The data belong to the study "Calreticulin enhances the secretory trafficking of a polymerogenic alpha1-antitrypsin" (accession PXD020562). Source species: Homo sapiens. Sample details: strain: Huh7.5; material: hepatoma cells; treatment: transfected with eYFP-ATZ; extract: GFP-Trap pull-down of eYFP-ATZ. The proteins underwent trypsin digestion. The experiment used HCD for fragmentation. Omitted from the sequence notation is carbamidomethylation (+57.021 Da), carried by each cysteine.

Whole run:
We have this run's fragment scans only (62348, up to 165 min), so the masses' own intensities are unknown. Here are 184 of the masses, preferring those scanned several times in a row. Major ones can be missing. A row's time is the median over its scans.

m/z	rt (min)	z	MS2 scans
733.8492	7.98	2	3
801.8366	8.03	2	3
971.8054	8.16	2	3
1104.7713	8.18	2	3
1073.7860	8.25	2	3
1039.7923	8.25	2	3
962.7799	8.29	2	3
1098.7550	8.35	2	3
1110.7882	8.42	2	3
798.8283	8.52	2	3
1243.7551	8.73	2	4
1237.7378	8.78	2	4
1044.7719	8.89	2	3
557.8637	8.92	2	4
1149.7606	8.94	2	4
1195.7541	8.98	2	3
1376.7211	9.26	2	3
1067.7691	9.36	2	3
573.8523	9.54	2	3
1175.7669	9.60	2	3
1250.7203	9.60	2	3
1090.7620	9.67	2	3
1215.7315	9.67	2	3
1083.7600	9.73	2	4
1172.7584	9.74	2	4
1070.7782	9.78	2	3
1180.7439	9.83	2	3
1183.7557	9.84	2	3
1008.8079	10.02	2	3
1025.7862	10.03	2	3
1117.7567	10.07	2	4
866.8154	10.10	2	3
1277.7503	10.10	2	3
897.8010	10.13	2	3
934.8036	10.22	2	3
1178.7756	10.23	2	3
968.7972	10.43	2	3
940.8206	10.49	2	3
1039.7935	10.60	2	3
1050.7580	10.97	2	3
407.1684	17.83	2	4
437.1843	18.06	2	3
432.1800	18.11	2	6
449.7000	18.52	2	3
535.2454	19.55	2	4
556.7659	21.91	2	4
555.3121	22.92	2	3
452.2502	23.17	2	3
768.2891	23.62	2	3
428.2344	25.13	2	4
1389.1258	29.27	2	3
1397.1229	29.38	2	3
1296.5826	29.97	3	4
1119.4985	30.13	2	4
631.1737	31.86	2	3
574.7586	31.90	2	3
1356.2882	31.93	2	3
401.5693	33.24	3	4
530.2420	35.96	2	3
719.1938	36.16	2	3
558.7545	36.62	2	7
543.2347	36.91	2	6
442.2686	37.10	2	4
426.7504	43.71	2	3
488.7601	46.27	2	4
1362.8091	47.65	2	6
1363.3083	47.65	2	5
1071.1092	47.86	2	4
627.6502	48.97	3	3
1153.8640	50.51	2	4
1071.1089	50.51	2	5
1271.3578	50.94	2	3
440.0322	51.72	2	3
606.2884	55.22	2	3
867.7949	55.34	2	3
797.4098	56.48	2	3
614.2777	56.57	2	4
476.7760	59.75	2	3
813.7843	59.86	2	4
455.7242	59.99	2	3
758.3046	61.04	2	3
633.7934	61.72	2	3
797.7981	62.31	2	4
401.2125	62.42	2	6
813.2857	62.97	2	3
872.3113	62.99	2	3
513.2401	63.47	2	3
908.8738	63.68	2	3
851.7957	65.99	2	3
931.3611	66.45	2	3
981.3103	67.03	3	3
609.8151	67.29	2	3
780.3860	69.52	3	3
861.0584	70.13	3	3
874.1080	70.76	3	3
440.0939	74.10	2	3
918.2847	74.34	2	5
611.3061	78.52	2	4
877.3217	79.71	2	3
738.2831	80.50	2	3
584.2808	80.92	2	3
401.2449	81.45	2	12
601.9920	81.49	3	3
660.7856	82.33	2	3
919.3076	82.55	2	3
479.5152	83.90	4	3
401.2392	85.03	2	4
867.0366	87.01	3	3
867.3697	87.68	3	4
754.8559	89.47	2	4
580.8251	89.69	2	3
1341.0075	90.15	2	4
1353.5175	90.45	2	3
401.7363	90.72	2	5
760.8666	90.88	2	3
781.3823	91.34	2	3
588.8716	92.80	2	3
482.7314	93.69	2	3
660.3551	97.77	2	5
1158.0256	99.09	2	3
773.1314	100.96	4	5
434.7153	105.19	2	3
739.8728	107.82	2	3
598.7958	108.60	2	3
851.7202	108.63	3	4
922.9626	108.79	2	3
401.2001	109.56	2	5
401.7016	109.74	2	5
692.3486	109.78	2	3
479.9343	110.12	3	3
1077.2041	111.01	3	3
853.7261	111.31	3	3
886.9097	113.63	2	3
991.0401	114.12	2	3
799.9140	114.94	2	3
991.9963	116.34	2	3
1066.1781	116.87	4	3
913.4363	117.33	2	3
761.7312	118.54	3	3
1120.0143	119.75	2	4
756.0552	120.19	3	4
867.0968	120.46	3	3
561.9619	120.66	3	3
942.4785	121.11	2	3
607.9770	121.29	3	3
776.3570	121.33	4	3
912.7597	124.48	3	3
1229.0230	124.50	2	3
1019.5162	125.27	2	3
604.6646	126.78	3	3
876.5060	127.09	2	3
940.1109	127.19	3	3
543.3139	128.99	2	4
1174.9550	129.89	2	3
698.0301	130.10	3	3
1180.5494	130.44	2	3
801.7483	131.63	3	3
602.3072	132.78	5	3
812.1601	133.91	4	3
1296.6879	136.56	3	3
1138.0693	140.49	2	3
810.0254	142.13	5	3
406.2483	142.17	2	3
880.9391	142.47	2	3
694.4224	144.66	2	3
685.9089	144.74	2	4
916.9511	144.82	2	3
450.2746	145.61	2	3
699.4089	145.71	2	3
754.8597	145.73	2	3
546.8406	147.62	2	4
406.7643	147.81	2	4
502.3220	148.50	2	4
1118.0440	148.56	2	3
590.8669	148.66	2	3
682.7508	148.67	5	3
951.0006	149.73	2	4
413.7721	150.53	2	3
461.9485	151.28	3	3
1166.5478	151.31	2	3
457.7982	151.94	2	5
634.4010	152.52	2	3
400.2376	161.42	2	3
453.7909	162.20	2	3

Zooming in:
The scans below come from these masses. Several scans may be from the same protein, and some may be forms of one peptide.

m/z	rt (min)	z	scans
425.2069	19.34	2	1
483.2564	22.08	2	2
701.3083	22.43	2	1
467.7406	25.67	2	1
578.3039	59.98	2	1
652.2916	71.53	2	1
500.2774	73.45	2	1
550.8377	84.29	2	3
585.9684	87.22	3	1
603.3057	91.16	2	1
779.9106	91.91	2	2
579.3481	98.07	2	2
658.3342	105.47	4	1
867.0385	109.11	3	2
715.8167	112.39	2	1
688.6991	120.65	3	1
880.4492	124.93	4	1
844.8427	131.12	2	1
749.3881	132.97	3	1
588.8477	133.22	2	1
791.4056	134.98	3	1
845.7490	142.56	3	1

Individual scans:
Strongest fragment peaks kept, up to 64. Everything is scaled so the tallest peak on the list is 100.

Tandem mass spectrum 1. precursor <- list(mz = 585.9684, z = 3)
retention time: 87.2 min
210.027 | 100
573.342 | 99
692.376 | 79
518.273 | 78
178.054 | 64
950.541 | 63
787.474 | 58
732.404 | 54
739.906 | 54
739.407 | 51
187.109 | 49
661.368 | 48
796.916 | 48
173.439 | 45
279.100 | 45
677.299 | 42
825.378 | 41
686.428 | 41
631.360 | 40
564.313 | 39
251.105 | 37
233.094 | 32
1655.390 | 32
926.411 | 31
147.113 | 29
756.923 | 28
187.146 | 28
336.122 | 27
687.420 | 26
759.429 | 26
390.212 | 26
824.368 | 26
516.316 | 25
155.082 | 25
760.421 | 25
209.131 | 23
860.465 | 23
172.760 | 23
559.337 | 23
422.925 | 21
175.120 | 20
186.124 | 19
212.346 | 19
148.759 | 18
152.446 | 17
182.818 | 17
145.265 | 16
Assignments:
y1+	147.113
y5+	516.316
y6+	573.342
y7+	686.428
y8+	787.474
y9+	950.541
y13++	661.368
y15++	739.407
y16++	796.916
b2+	279.100
b3+	336.122
y11-H2O++	559.337
a2+	251.105
y15++ iso1	739.906
What it could be:
* YDGVDAGKYTIGLGQAK [99%]
Protein: Hydroxymethylglutaryl-CoA synthase, cytoplasmic (HMGCS1, Q01581)

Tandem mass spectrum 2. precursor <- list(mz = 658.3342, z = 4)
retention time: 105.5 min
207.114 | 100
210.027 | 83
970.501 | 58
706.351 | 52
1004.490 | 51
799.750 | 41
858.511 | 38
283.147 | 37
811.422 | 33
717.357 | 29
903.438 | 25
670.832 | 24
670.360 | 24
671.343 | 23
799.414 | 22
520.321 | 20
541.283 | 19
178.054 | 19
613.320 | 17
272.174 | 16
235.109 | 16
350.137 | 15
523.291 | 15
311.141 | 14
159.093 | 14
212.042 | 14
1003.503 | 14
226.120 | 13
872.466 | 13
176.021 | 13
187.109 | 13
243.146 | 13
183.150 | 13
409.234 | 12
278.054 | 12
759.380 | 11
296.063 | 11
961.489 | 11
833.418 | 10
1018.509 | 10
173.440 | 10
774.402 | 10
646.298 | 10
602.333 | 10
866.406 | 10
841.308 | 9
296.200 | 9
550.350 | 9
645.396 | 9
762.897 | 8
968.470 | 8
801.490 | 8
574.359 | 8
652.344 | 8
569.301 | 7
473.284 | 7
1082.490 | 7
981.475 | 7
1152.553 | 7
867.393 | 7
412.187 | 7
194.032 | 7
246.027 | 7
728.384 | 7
Assignments:
y6+	574.359
y7+	645.396
y9+	801.490
y10+	858.511
y19++	970.501
y23+++	799.414
b2+	235.109
b3+	350.137
y19-H2O++	961.489
a2+	207.114
y23+++ iso1	799.750
What it could be:
* SFDVNKPGCEVDDLK(+68.03)GGVAGGSILK [15%]
* SFDVNK(+68.03)PGCEVDDLKGGVAGGSILK [10%]
* something unlisted [75%]
The site of the modification is ambiguous.
Protein: Eukaryotic translation initiation factor 2 subunit 3 (EIF2S3, P41091) (or a close relative), if the peptide is right

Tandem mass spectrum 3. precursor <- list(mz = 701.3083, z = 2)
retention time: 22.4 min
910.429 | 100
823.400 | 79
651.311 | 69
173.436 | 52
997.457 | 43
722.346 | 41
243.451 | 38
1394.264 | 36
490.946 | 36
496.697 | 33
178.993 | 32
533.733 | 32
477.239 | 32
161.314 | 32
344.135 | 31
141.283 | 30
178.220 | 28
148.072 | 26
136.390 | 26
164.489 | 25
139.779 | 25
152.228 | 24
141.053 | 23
Assignments:
y4+	477.239
y6+	651.311
y7+	722.346
y8+	823.400
y9+	910.429
y10+	997.457
What it could be:
* TDSTSSTASSTSNR [90%]
Protein: Phosphoinositide 3-kinase adapter protein 1 (PIK3AP1, Q6ZUJ8)

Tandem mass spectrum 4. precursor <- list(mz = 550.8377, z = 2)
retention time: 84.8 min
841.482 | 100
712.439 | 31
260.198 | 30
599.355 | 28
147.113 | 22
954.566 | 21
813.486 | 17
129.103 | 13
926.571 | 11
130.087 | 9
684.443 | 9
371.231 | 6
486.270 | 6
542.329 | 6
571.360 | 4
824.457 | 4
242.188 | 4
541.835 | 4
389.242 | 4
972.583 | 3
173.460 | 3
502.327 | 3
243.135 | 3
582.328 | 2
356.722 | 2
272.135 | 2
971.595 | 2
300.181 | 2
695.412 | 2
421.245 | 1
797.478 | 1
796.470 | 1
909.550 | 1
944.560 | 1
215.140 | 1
Assignments:
y1+	147.113
y2+	260.198
y3+	389.242
y4+	502.327
b2+	272.135
b4+	486.270
b5+	599.355
b5++	300.181
b6+	712.439
b6++	356.722
b7+	841.482
b7++	421.245
b8+	954.566
y1-H2O+	129.103
y1-NH3+	130.087
y2-H2O+	242.188
y3-H2O+	371.231
b5-NH3+	582.328
b6-NH3+	695.412
b7-NH3+	824.457
a5+	571.360
a6+	684.443
a7+	813.486
a8+	926.571
precursor-H2O++	541.835
precursor-NH3++	542.329
IT internal	215.140
IE internal	243.135
What it could be:
* DRITIIELK [75%]
* something unlisted [25%]

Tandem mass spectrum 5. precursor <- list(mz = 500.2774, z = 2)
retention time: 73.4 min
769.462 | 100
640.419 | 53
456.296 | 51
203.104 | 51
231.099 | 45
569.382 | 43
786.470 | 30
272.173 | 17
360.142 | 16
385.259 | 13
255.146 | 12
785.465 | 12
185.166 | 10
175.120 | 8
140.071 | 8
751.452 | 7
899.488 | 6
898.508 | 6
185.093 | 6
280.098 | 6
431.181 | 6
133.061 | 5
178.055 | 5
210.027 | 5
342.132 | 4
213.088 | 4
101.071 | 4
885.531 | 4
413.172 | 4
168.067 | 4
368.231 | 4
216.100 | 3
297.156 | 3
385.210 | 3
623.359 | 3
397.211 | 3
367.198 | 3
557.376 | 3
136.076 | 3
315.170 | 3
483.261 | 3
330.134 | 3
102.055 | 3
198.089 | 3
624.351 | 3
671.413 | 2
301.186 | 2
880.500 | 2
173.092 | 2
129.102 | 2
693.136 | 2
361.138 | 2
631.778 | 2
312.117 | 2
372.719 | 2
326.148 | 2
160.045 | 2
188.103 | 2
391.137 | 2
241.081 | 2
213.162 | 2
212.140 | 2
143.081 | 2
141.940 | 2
Assignments:
y1+	175.120
y2+	272.173
y3+	385.259
y4+	456.296
y5+	569.382
y6+	640.419
y7+	769.462
y8+	898.508
b2+	231.099
b3+	360.142
b4+	431.181
y2-NH3+	255.146
y3-NH3+	368.231
y7-H2O+	751.452
y8-H2O+	880.500
b2-H2O+	213.088
b3-H2O+	342.132
b4-H2O+	413.172
a2+	203.104
EEA internal	330.134
EALA internal	385.210
imm(E)	102.055
What it could be:
* TEEALALPR [99%]
Protein: Bifunctional epoxide hydrolase 2 (EPHX2, P34913)

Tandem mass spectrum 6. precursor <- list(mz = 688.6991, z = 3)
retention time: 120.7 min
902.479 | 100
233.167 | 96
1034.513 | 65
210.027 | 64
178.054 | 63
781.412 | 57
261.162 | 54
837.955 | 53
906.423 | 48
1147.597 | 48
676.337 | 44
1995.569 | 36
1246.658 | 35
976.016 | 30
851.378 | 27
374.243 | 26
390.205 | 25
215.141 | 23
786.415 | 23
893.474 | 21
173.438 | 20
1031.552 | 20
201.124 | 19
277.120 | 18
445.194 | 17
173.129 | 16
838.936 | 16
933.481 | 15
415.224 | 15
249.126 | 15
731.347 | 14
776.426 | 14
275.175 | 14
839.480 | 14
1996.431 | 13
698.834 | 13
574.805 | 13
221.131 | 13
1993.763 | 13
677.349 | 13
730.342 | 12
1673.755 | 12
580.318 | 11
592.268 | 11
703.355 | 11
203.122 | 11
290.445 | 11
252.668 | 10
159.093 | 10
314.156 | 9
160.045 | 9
Assignments:
y3+	275.175
y4+	374.243
y9+	906.423
y10+	1034.513
y11+	1147.597
y15++	781.412
y16++	837.955
y17++	902.479
y18++	976.016
b2+	261.162
b3+	390.205
y2-NH3+	201.124
y17-H2O++	893.474
a2+	233.167
FE-CO internal	249.126
FE internal	277.120
SDIV internal	415.224
EISD internal	445.194
What it could be:
* LFEISDIVIKDSNTDVGAK [98%]
Protein: Phenylalanine--tRNA ligase beta subunit (FARSB, Q9NSD9)

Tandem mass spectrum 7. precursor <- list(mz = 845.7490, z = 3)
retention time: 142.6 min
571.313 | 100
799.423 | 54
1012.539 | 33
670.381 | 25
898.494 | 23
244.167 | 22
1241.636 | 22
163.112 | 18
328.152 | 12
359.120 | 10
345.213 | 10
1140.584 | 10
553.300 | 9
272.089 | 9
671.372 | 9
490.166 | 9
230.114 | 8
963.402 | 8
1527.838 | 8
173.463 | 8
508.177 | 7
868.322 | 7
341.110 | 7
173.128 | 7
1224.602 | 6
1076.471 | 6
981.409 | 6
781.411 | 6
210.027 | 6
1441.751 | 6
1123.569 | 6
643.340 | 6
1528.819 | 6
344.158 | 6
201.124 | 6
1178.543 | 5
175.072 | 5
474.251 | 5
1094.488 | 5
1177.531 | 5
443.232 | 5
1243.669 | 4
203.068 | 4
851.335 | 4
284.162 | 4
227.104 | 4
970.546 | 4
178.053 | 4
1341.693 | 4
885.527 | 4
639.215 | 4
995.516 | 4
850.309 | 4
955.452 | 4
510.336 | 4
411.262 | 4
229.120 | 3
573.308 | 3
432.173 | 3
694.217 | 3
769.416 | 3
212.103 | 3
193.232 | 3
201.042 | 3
Assignments:
y2+	244.167
y3+	345.213
y4+	474.251
y5+	571.313
y6+	670.381
y7+	799.423
y8+	898.494
y9+	1012.539
y10+	1140.584
y11+	1241.636
y13+	1441.751
y20++	1123.569
b2+	203.068
b5+	508.177
b6+	639.215
b8+	868.322
b9+	981.409
b10+	1094.488
y4-NH3++	229.120
y5-H2O+	553.300
y7-H2O+	781.411
y9-NH3+	995.516
y11-NH3+	1224.602
y14-NH3++	769.416
b3-H2O+	272.089
b4-H2O+	359.120
b5-H2O+	490.166
b8-H2O+	850.309
b9-H2O+	963.402
b10-H2O+	1076.471
b11-H2O+	1177.531
a2+	175.072
TV-CO internal	173.128
TV internal	201.124
QT-H2O internal	212.103
PE internal	227.104
QT internal	230.114
PET internal	328.152
TQN internal	344.158
b11-H2O+ iso1	1178.543
What it could be:
* DSSSMMQTLLTVTQNVEVPETPK [99%]
Protein: Melanoma-associated antigen D2 (MAGED2, Q9UNF1)

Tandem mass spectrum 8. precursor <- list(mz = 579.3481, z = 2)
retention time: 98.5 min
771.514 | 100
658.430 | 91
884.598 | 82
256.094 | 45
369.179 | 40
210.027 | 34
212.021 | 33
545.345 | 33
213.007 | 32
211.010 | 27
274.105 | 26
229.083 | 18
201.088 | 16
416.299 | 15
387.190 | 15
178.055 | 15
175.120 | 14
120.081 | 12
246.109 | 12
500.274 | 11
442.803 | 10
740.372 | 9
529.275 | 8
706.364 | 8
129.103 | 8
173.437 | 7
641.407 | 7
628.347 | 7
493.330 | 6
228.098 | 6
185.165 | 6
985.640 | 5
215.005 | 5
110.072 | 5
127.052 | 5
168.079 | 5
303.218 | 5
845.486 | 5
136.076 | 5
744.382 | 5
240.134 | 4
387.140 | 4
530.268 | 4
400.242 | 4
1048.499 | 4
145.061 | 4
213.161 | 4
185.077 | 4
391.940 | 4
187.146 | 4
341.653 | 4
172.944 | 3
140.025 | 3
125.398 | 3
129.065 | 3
Assignments:
y1+	175.120
y4+	545.345
y5+	658.430
b5+	500.274
y5-NH3+	641.407
y7-NH3++	400.242
What it could be:
* LDISAIKEIR [80%]
* something unlisted [20%]
Protein: Inactive phospholipase C-like protein 1 (PLCL1, Q15111), if the peptide is right

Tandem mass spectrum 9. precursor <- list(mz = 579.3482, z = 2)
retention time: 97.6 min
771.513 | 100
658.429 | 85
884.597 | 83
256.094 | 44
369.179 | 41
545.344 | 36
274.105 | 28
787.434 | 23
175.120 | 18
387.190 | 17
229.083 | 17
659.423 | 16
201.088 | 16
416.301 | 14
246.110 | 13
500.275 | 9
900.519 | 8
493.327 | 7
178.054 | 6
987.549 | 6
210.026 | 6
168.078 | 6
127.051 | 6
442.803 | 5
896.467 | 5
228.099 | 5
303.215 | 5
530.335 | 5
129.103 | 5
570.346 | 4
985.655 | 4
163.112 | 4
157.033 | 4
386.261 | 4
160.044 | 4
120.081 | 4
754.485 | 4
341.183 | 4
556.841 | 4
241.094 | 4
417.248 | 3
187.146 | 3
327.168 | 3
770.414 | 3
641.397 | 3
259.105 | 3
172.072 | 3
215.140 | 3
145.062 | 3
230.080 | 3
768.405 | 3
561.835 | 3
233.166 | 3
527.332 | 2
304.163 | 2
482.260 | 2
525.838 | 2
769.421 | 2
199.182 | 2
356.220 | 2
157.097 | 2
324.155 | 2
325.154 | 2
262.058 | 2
Assignments:
y1+	175.120
y3+	417.248
y4+	545.344
y5+	658.429
b5+	500.275
y4-H2O+	527.332
y5-NH3+	641.397
b5-H2O+	482.260
precursor-H2O++	570.346
DISA internal	387.190
What it could be:
* LDISAIKEIR [90%]
Protein: Inactive phospholipase C-like protein 1 (PLCL1, Q15111)
Another precursor seems to contribute: GNSLQEILER, charge 2, m/z 579.81; its peaks: b2+ 172.072, b3+ 259.105, y2+ 304.163, y4+ 530.335, y6+ 787.434, y7+ 900.519, y8+ 987.549

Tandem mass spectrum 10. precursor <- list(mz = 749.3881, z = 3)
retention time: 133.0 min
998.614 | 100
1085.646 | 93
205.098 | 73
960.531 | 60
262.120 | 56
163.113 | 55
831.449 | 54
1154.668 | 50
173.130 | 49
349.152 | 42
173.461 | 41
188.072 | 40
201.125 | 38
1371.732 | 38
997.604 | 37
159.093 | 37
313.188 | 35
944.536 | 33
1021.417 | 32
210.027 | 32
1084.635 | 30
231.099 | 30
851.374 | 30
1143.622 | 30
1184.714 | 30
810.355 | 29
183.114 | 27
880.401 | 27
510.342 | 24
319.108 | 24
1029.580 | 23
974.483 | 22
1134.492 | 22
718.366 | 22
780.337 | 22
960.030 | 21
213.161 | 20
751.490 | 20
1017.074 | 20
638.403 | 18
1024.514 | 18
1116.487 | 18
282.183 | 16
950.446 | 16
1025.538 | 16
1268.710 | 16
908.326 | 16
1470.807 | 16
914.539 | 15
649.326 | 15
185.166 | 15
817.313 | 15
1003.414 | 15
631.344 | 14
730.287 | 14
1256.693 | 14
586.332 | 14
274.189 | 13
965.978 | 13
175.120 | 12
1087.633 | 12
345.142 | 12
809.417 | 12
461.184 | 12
Assignments:
y4+	510.342
y5+	638.403
y6+	751.490
y7+	914.539
y8+	1029.580
y9+	1143.622
y10+	1256.693
y11+	1371.732
y12+	1470.807
y13++	809.417
b2+	201.125
b2-H2O+	183.114
b3-H2O+	282.183
a2+	173.130
What it could be:
* VTVNTNM(+15.99)VDLNDYLQHILK [99%]
Protein: Coatomer subunit beta (COPB1, P53618)

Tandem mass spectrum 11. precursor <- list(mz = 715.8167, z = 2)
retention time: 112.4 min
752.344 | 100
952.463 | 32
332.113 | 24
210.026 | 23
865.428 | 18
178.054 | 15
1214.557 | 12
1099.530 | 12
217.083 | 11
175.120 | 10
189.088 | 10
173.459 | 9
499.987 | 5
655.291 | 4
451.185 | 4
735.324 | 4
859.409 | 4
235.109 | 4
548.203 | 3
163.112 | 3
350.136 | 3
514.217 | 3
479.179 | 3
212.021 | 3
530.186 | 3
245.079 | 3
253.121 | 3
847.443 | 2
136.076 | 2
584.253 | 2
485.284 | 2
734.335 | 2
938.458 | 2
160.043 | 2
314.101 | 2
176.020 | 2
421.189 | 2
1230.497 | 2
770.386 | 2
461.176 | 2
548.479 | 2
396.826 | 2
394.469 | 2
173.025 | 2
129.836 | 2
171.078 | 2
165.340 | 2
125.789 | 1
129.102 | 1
Assignments:
y1+	175.120
y3+	421.189
y4+	584.253
y5+	655.291
y6+	752.344
y7+	865.428
y8+	952.463
y9+	1099.530
y10+	1214.557
b2+	217.083
b3+	332.113
b4+	479.179
y6-H2O+	734.335
y6-NH3+	735.324
b3-H2O+	314.101
b5-H2O+	548.203
a2+	189.088
a4+	451.185
FS internal	235.109
ED internal	245.079
DFS internal	350.136
imm(Y)	136.076
What it could be:
* SEDFSLPAYMDR [99%]
Protein: Cytochrome c oxidase subunit 4 isoform 1, mitochondrial (COX4I1, P13073)

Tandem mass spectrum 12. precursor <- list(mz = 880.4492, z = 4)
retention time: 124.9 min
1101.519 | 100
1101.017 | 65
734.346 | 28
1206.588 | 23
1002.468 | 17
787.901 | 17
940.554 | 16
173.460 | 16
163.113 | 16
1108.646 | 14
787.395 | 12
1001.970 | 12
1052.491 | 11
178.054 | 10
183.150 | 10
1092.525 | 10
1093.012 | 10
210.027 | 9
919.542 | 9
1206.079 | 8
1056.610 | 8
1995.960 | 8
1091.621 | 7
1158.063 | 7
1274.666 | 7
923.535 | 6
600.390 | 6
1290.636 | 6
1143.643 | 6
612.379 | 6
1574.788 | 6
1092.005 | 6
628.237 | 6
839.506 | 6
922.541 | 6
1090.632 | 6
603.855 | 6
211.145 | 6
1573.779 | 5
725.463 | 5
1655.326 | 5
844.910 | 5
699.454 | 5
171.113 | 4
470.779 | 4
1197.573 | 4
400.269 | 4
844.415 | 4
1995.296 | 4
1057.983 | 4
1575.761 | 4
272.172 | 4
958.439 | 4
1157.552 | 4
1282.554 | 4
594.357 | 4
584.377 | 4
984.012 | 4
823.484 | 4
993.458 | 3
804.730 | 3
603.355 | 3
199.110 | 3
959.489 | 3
Assignments: -
What it could be: none found

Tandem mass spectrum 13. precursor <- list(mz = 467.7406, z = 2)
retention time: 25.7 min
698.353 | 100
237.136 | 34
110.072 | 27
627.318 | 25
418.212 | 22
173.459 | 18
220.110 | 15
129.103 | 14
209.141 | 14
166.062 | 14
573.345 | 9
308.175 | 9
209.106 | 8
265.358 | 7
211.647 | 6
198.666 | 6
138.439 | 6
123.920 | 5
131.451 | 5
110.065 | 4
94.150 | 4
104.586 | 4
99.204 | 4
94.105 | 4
Assignments:
y5+	627.318
y6+	698.353
y7++	418.212
b2+	237.136
b3+	308.175
a2+	209.141
HA internal	209.106
imm(H)	110.072
What it could be:
* VHATSTYR [90%]
Protein: Polyadenylate-binding protein-interacting protein 1 (PAIP1, Q9H074)

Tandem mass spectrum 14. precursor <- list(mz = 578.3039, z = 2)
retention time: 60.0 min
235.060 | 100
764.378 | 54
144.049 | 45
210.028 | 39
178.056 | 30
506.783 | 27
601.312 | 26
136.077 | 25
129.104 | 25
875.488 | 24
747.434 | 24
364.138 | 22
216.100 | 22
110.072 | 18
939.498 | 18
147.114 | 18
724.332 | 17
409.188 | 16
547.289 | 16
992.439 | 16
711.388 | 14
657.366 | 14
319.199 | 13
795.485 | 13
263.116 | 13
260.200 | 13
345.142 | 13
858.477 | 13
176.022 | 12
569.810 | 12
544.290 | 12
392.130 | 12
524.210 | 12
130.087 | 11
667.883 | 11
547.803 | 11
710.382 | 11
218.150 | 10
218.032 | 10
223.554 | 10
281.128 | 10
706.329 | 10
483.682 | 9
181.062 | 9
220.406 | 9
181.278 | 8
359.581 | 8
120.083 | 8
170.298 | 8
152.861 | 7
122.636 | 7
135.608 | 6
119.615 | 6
Assignments:
y1+	147.114
y2+	218.150
y3+	319.199
y7+	747.434
y8+	875.488
y9++	506.783
b2+	281.128
b3+	409.188
b4+	524.210
b6+	724.332
y1-H2O+	129.104
y1-NH3+	130.087
y8-NH3+	858.477
b2-H2O+	263.116
b6-H2O+	706.329
imm(H)	110.072
What it could be:
* (+42.01)-THQDLSITAK [99%]
Protein: Mitochondrial glutamate carrier 2 (SLC25A18, Q9H1K4)

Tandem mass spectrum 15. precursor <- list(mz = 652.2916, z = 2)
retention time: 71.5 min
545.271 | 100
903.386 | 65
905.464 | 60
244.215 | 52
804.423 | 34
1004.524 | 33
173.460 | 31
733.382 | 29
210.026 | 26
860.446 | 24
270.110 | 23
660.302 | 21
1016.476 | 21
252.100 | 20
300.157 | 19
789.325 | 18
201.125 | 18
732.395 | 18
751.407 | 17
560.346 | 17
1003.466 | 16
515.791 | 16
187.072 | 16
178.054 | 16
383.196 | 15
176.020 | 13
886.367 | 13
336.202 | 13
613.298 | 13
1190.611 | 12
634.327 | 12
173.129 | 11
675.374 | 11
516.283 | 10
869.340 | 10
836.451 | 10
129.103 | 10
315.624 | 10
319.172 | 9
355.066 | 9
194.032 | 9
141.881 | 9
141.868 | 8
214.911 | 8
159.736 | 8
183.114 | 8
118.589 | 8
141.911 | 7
Assignments:
y3+	319.172
y5+	545.271
y6+	660.302
y7+	789.325
y8+	903.386
y9+	1016.476
y8-NH3+	886.367
b3-H2O+	270.110
b4-H2O+	383.196
What it could be:
* (+42.01)-ASSLNEDPEGSR [99%]
Protein: ADP-ribose glycohydrolase OARD1 (OARD1, Q9Y530)

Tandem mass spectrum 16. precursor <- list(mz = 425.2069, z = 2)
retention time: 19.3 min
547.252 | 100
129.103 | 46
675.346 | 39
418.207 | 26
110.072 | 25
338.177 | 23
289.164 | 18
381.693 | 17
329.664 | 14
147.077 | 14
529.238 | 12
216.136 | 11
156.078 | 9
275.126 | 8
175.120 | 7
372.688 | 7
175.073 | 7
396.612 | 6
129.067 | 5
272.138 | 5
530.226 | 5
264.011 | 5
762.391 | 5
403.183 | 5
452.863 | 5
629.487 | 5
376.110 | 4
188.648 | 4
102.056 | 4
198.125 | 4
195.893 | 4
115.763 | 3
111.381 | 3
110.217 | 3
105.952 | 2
Assignments:
y1+	175.120
y2+	289.164
y3+	418.207
y4+	547.252
y5+	675.346
y5++	338.177
y6++	381.693
b2+	175.073
y2-NH3+	272.138
y4-H2O+	529.238
y4-NH3+	530.226
y5-NH3++	329.664
y6-H2O++	372.688
a2+	147.077
SK-H2O internal	198.125
SK internal	216.136
imm(E)	102.056
What it could be:
* SSKEENR [99%]
Protein: LRP chaperone MESD (MESD, Q14696) (or a close relative)

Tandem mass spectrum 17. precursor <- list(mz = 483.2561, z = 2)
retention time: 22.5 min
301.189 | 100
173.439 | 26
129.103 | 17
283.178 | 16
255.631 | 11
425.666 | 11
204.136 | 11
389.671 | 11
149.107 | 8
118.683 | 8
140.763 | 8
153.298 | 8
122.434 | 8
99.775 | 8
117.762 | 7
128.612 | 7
Assignments:
y2+	204.136
y3+	301.189
y1-H2O+	129.103
y3-H2O+	283.178
What it could be:
* GDPGPAGLPGK [60%]
* something unlisted [40%]
Protein: Collagen alpha-1(V) chain (COL5A1, P20908), if the peptide is right

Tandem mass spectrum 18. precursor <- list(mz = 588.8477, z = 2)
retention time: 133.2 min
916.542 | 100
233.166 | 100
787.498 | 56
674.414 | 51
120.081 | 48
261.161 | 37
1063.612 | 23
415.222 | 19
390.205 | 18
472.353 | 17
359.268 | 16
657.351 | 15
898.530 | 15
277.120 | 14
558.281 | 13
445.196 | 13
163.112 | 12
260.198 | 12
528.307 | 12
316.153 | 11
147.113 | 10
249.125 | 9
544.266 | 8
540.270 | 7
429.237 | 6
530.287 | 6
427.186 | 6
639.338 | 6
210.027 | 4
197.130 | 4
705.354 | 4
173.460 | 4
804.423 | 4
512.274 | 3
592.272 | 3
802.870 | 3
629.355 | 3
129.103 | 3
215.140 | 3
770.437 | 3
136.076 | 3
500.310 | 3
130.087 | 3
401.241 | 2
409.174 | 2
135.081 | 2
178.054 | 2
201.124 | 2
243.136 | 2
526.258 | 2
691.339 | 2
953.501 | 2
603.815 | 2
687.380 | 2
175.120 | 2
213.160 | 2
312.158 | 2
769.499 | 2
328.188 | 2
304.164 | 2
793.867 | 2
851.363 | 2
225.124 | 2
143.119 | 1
Relative to scan 6, this peptide measures about 887.39 Da lighter. The peaks in common include scan 6's b2+ and b3+. Shifted by that mass: scan 6's y10+ to 147.113 (y1+ here), y11+ to 260.198 (y2+ here).
Assignments:
y1+	147.113
y2+	260.198
y3+	359.268
y4+	472.353
y6+	674.414
y7+	787.498
y8+	916.542
y9+	1063.612
b2+	261.161
b3+	390.205
b6+	705.354
y1-H2O+	129.103
y1-NH3+	130.087
y8-H2O+	898.530
a2+	233.166
IS internal	201.124
IV internal	213.160
EI-CO internal	215.140
EI-H2O internal	225.124
EI internal	243.136
FE-CO internal	249.125
FE internal	277.120
ISD internal	316.153
DIV internal	328.188
SDIV internal	415.222
ISDI internal	429.237
EISD internal	445.196
imm(F)	120.081
What it could be:
* LFEISDIVIK [99%]
Protein: Phenylalanine--tRNA ligase beta subunit (FARSB, Q9NSD9)

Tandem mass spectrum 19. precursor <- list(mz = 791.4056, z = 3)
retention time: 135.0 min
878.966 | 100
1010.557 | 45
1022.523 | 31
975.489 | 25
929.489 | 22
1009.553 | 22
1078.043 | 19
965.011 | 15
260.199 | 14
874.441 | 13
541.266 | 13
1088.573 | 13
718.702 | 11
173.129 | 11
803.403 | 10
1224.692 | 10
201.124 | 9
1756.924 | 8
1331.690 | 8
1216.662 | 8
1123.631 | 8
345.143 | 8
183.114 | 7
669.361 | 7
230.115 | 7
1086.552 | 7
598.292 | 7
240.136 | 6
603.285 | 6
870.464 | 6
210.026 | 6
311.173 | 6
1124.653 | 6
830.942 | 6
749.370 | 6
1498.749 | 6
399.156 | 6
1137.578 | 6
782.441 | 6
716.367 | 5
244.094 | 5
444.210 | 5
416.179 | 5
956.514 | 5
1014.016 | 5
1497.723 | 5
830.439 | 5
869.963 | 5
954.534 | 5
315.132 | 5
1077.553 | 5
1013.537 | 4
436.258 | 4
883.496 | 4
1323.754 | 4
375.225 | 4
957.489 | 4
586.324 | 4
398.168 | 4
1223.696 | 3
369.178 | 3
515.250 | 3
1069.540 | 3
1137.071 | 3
Assignments: -
What it could be: no reliable match

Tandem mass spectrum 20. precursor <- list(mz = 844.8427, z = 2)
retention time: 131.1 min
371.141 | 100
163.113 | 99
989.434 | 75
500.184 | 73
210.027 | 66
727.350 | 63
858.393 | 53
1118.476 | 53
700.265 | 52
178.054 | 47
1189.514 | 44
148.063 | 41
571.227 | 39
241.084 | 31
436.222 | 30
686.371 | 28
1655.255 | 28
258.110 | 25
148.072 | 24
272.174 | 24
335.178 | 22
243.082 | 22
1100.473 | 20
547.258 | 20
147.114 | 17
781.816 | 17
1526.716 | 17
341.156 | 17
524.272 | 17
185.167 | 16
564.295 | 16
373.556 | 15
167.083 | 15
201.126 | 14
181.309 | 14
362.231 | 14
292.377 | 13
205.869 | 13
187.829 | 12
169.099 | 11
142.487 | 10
Assignments:
y1+	147.114
y3+	335.178
y4+	436.222
y6+	727.350
y7+	858.393
y8+	989.434
y9+	1118.476
y10+	1189.514
b2+	243.082
b3+	371.141
b4+	500.184
b5+	571.227
b6+	700.265
y5-NH3+	547.258
y9-H2O+	1100.473
QE internal	258.110
What it could be:
* (-17.03)-QMQEAEMMYQTGMK [99%]
Protein: Protein sel-1 homolog 1 (SEL1L, Q9UBV2)

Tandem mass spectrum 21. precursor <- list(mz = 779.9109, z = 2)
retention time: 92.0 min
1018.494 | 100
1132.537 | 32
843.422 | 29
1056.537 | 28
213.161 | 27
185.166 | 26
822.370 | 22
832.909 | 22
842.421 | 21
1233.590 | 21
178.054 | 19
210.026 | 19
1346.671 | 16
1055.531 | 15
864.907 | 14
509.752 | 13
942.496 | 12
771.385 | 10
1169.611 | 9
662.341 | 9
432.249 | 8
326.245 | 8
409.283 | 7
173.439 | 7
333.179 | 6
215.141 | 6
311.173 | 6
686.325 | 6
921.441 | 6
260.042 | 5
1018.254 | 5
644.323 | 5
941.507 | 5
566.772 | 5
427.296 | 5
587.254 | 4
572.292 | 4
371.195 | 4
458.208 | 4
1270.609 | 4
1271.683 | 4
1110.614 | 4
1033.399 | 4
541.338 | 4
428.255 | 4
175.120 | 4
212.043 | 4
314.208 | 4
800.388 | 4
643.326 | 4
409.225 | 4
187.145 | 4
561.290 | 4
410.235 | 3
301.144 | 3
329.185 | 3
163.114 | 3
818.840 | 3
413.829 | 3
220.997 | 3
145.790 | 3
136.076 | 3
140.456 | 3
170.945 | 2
Assignments:
y3+	333.179
y4+	432.249
y5+	561.290
y6+	662.341
y7+	822.370
y8+	921.441
y9+	1018.494
y9++	509.752
y10+	1132.537
y10++	566.772
y11+	1233.590
y12+	1346.671
b2+	213.161
b3+	326.245
b4+	427.296
b5+	541.338
y6-H2O+	644.323
b4-H2O+	409.283
a2+	185.166
LT-CO internal	187.145
LT internal	215.141
NPV internal	311.173
VLT internal	314.208
LTN internal	329.185
VLTN internal	428.255
PVCT internal	458.208
PVCTE internal	587.254
PVCTEV internal	686.325
What it could be:
* IVLTNPVCTEVGEK [99%]
Protein: Eukaryotic translation initiation factor 2 subunit 3 (EIF2S3, P41091) (or a close relative)

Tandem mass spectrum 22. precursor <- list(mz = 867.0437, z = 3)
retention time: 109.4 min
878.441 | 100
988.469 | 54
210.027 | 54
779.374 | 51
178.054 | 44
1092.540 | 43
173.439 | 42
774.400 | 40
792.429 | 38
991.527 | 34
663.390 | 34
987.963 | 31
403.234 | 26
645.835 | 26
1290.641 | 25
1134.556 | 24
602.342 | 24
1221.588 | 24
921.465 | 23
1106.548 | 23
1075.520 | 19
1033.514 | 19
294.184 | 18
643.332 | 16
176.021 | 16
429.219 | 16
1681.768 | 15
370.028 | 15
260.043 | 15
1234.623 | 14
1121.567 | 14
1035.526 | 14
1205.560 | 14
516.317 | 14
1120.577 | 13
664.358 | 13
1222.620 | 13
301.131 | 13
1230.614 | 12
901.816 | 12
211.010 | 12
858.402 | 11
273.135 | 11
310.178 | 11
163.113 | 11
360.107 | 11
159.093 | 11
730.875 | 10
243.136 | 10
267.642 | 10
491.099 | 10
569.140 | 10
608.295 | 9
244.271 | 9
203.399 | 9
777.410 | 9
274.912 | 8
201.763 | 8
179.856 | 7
Assignments: -
What it could be: not identified

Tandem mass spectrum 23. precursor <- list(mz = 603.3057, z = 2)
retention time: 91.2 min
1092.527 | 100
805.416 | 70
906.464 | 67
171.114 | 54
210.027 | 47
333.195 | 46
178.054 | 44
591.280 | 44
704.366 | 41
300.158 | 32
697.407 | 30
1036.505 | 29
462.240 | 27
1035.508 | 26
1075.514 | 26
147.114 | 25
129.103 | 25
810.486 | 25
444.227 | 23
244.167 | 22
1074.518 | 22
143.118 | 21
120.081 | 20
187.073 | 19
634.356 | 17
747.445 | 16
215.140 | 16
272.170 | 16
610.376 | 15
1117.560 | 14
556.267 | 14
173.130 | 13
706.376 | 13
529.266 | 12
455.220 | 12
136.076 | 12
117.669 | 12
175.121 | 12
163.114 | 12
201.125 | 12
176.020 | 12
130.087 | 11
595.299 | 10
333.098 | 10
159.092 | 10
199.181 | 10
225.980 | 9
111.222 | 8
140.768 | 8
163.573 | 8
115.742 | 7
Assignments:
y1+	147.114
y2+	333.195
y3+	462.240
y4+	591.280
y5+	704.366
y6+	805.416
y7+	906.464
y8+	1035.508
y9+	1092.527
b2+	171.114
b3+	300.158
y1-H2O+	129.103
y1-NH3+	130.087
y3-H2O+	444.227
y9-H2O+	1074.518
a2+	143.118
GE internal	187.073
TL internal	215.140
imm(W)	159.092
y8+ iso1	1036.505
y9-H2O+ iso1	1075.514
What it could be:
* LGETTLEEWK [99%]
Protein: TRPM8 channel-associated factor 1 (TCAF1, Q9Y4C2)

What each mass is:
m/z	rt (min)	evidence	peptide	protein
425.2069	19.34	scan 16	SSKEENR	MESD (or a close relative)
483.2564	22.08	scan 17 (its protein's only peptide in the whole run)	GDPGPAGLPGK (uncertain)	COL5A1, if the peptide is right (rests on one peptide)
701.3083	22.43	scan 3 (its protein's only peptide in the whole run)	TDSTSSTASSTSNR	PIK3AP1 (rests on one peptide)
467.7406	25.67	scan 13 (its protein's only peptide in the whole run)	VHATSTYR	PAIP1 (rests on one peptide)
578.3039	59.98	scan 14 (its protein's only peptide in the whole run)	(+42.01)-THQDLSITAK	SLC25A18 (rests on one peptide)
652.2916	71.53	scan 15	(+42.01)-ASSLNEDPEGSR	OARD1
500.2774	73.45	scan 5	TEEALALPR	EPHX2
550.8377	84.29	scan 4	DRITIIELK (uncertain)	-
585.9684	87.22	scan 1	YDGVDAGKYTIGLGQAK	HMGCS1
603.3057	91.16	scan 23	LGETTLEEWK	TCAF1
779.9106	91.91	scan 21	IVLTNPVCTEVGEK	EIF2S3 (or a close relative)
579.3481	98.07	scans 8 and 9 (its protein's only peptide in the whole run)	LDISAIKEIR	PLCL1 (rests on one peptide)
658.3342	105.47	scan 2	SFDVNKPGCEVDDLK(+68.03)GGVAGGSILK (only a guess)	EIF2S3 (or a close relative), if the peptide is right
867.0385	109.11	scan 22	unlabelled	-
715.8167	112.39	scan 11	SEDFSLPAYMDR	COX4I1
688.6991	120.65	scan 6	LFEISDIVIKDSNTDVGAK	FARSB
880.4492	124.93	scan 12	unlabelled	-
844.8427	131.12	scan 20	(-17.03)-QMQEAEMMYQTGMK	SEL1L
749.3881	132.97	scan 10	VTVNTNM(+15.99)VDLNDYLQHILK	COPB1
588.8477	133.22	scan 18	LFEISDIVIK	FARSB
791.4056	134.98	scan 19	unlabelled	-
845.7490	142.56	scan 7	DSSSMMQTLLTVTQNVEVPETPK	MAGED2

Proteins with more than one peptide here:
- Scans 6 and 18: 2 peptides of Phenylalanine--tRNA ligase beta subunit (FARSB, Q9NSD9). These scans cover residues 474-492 of its 589 residues.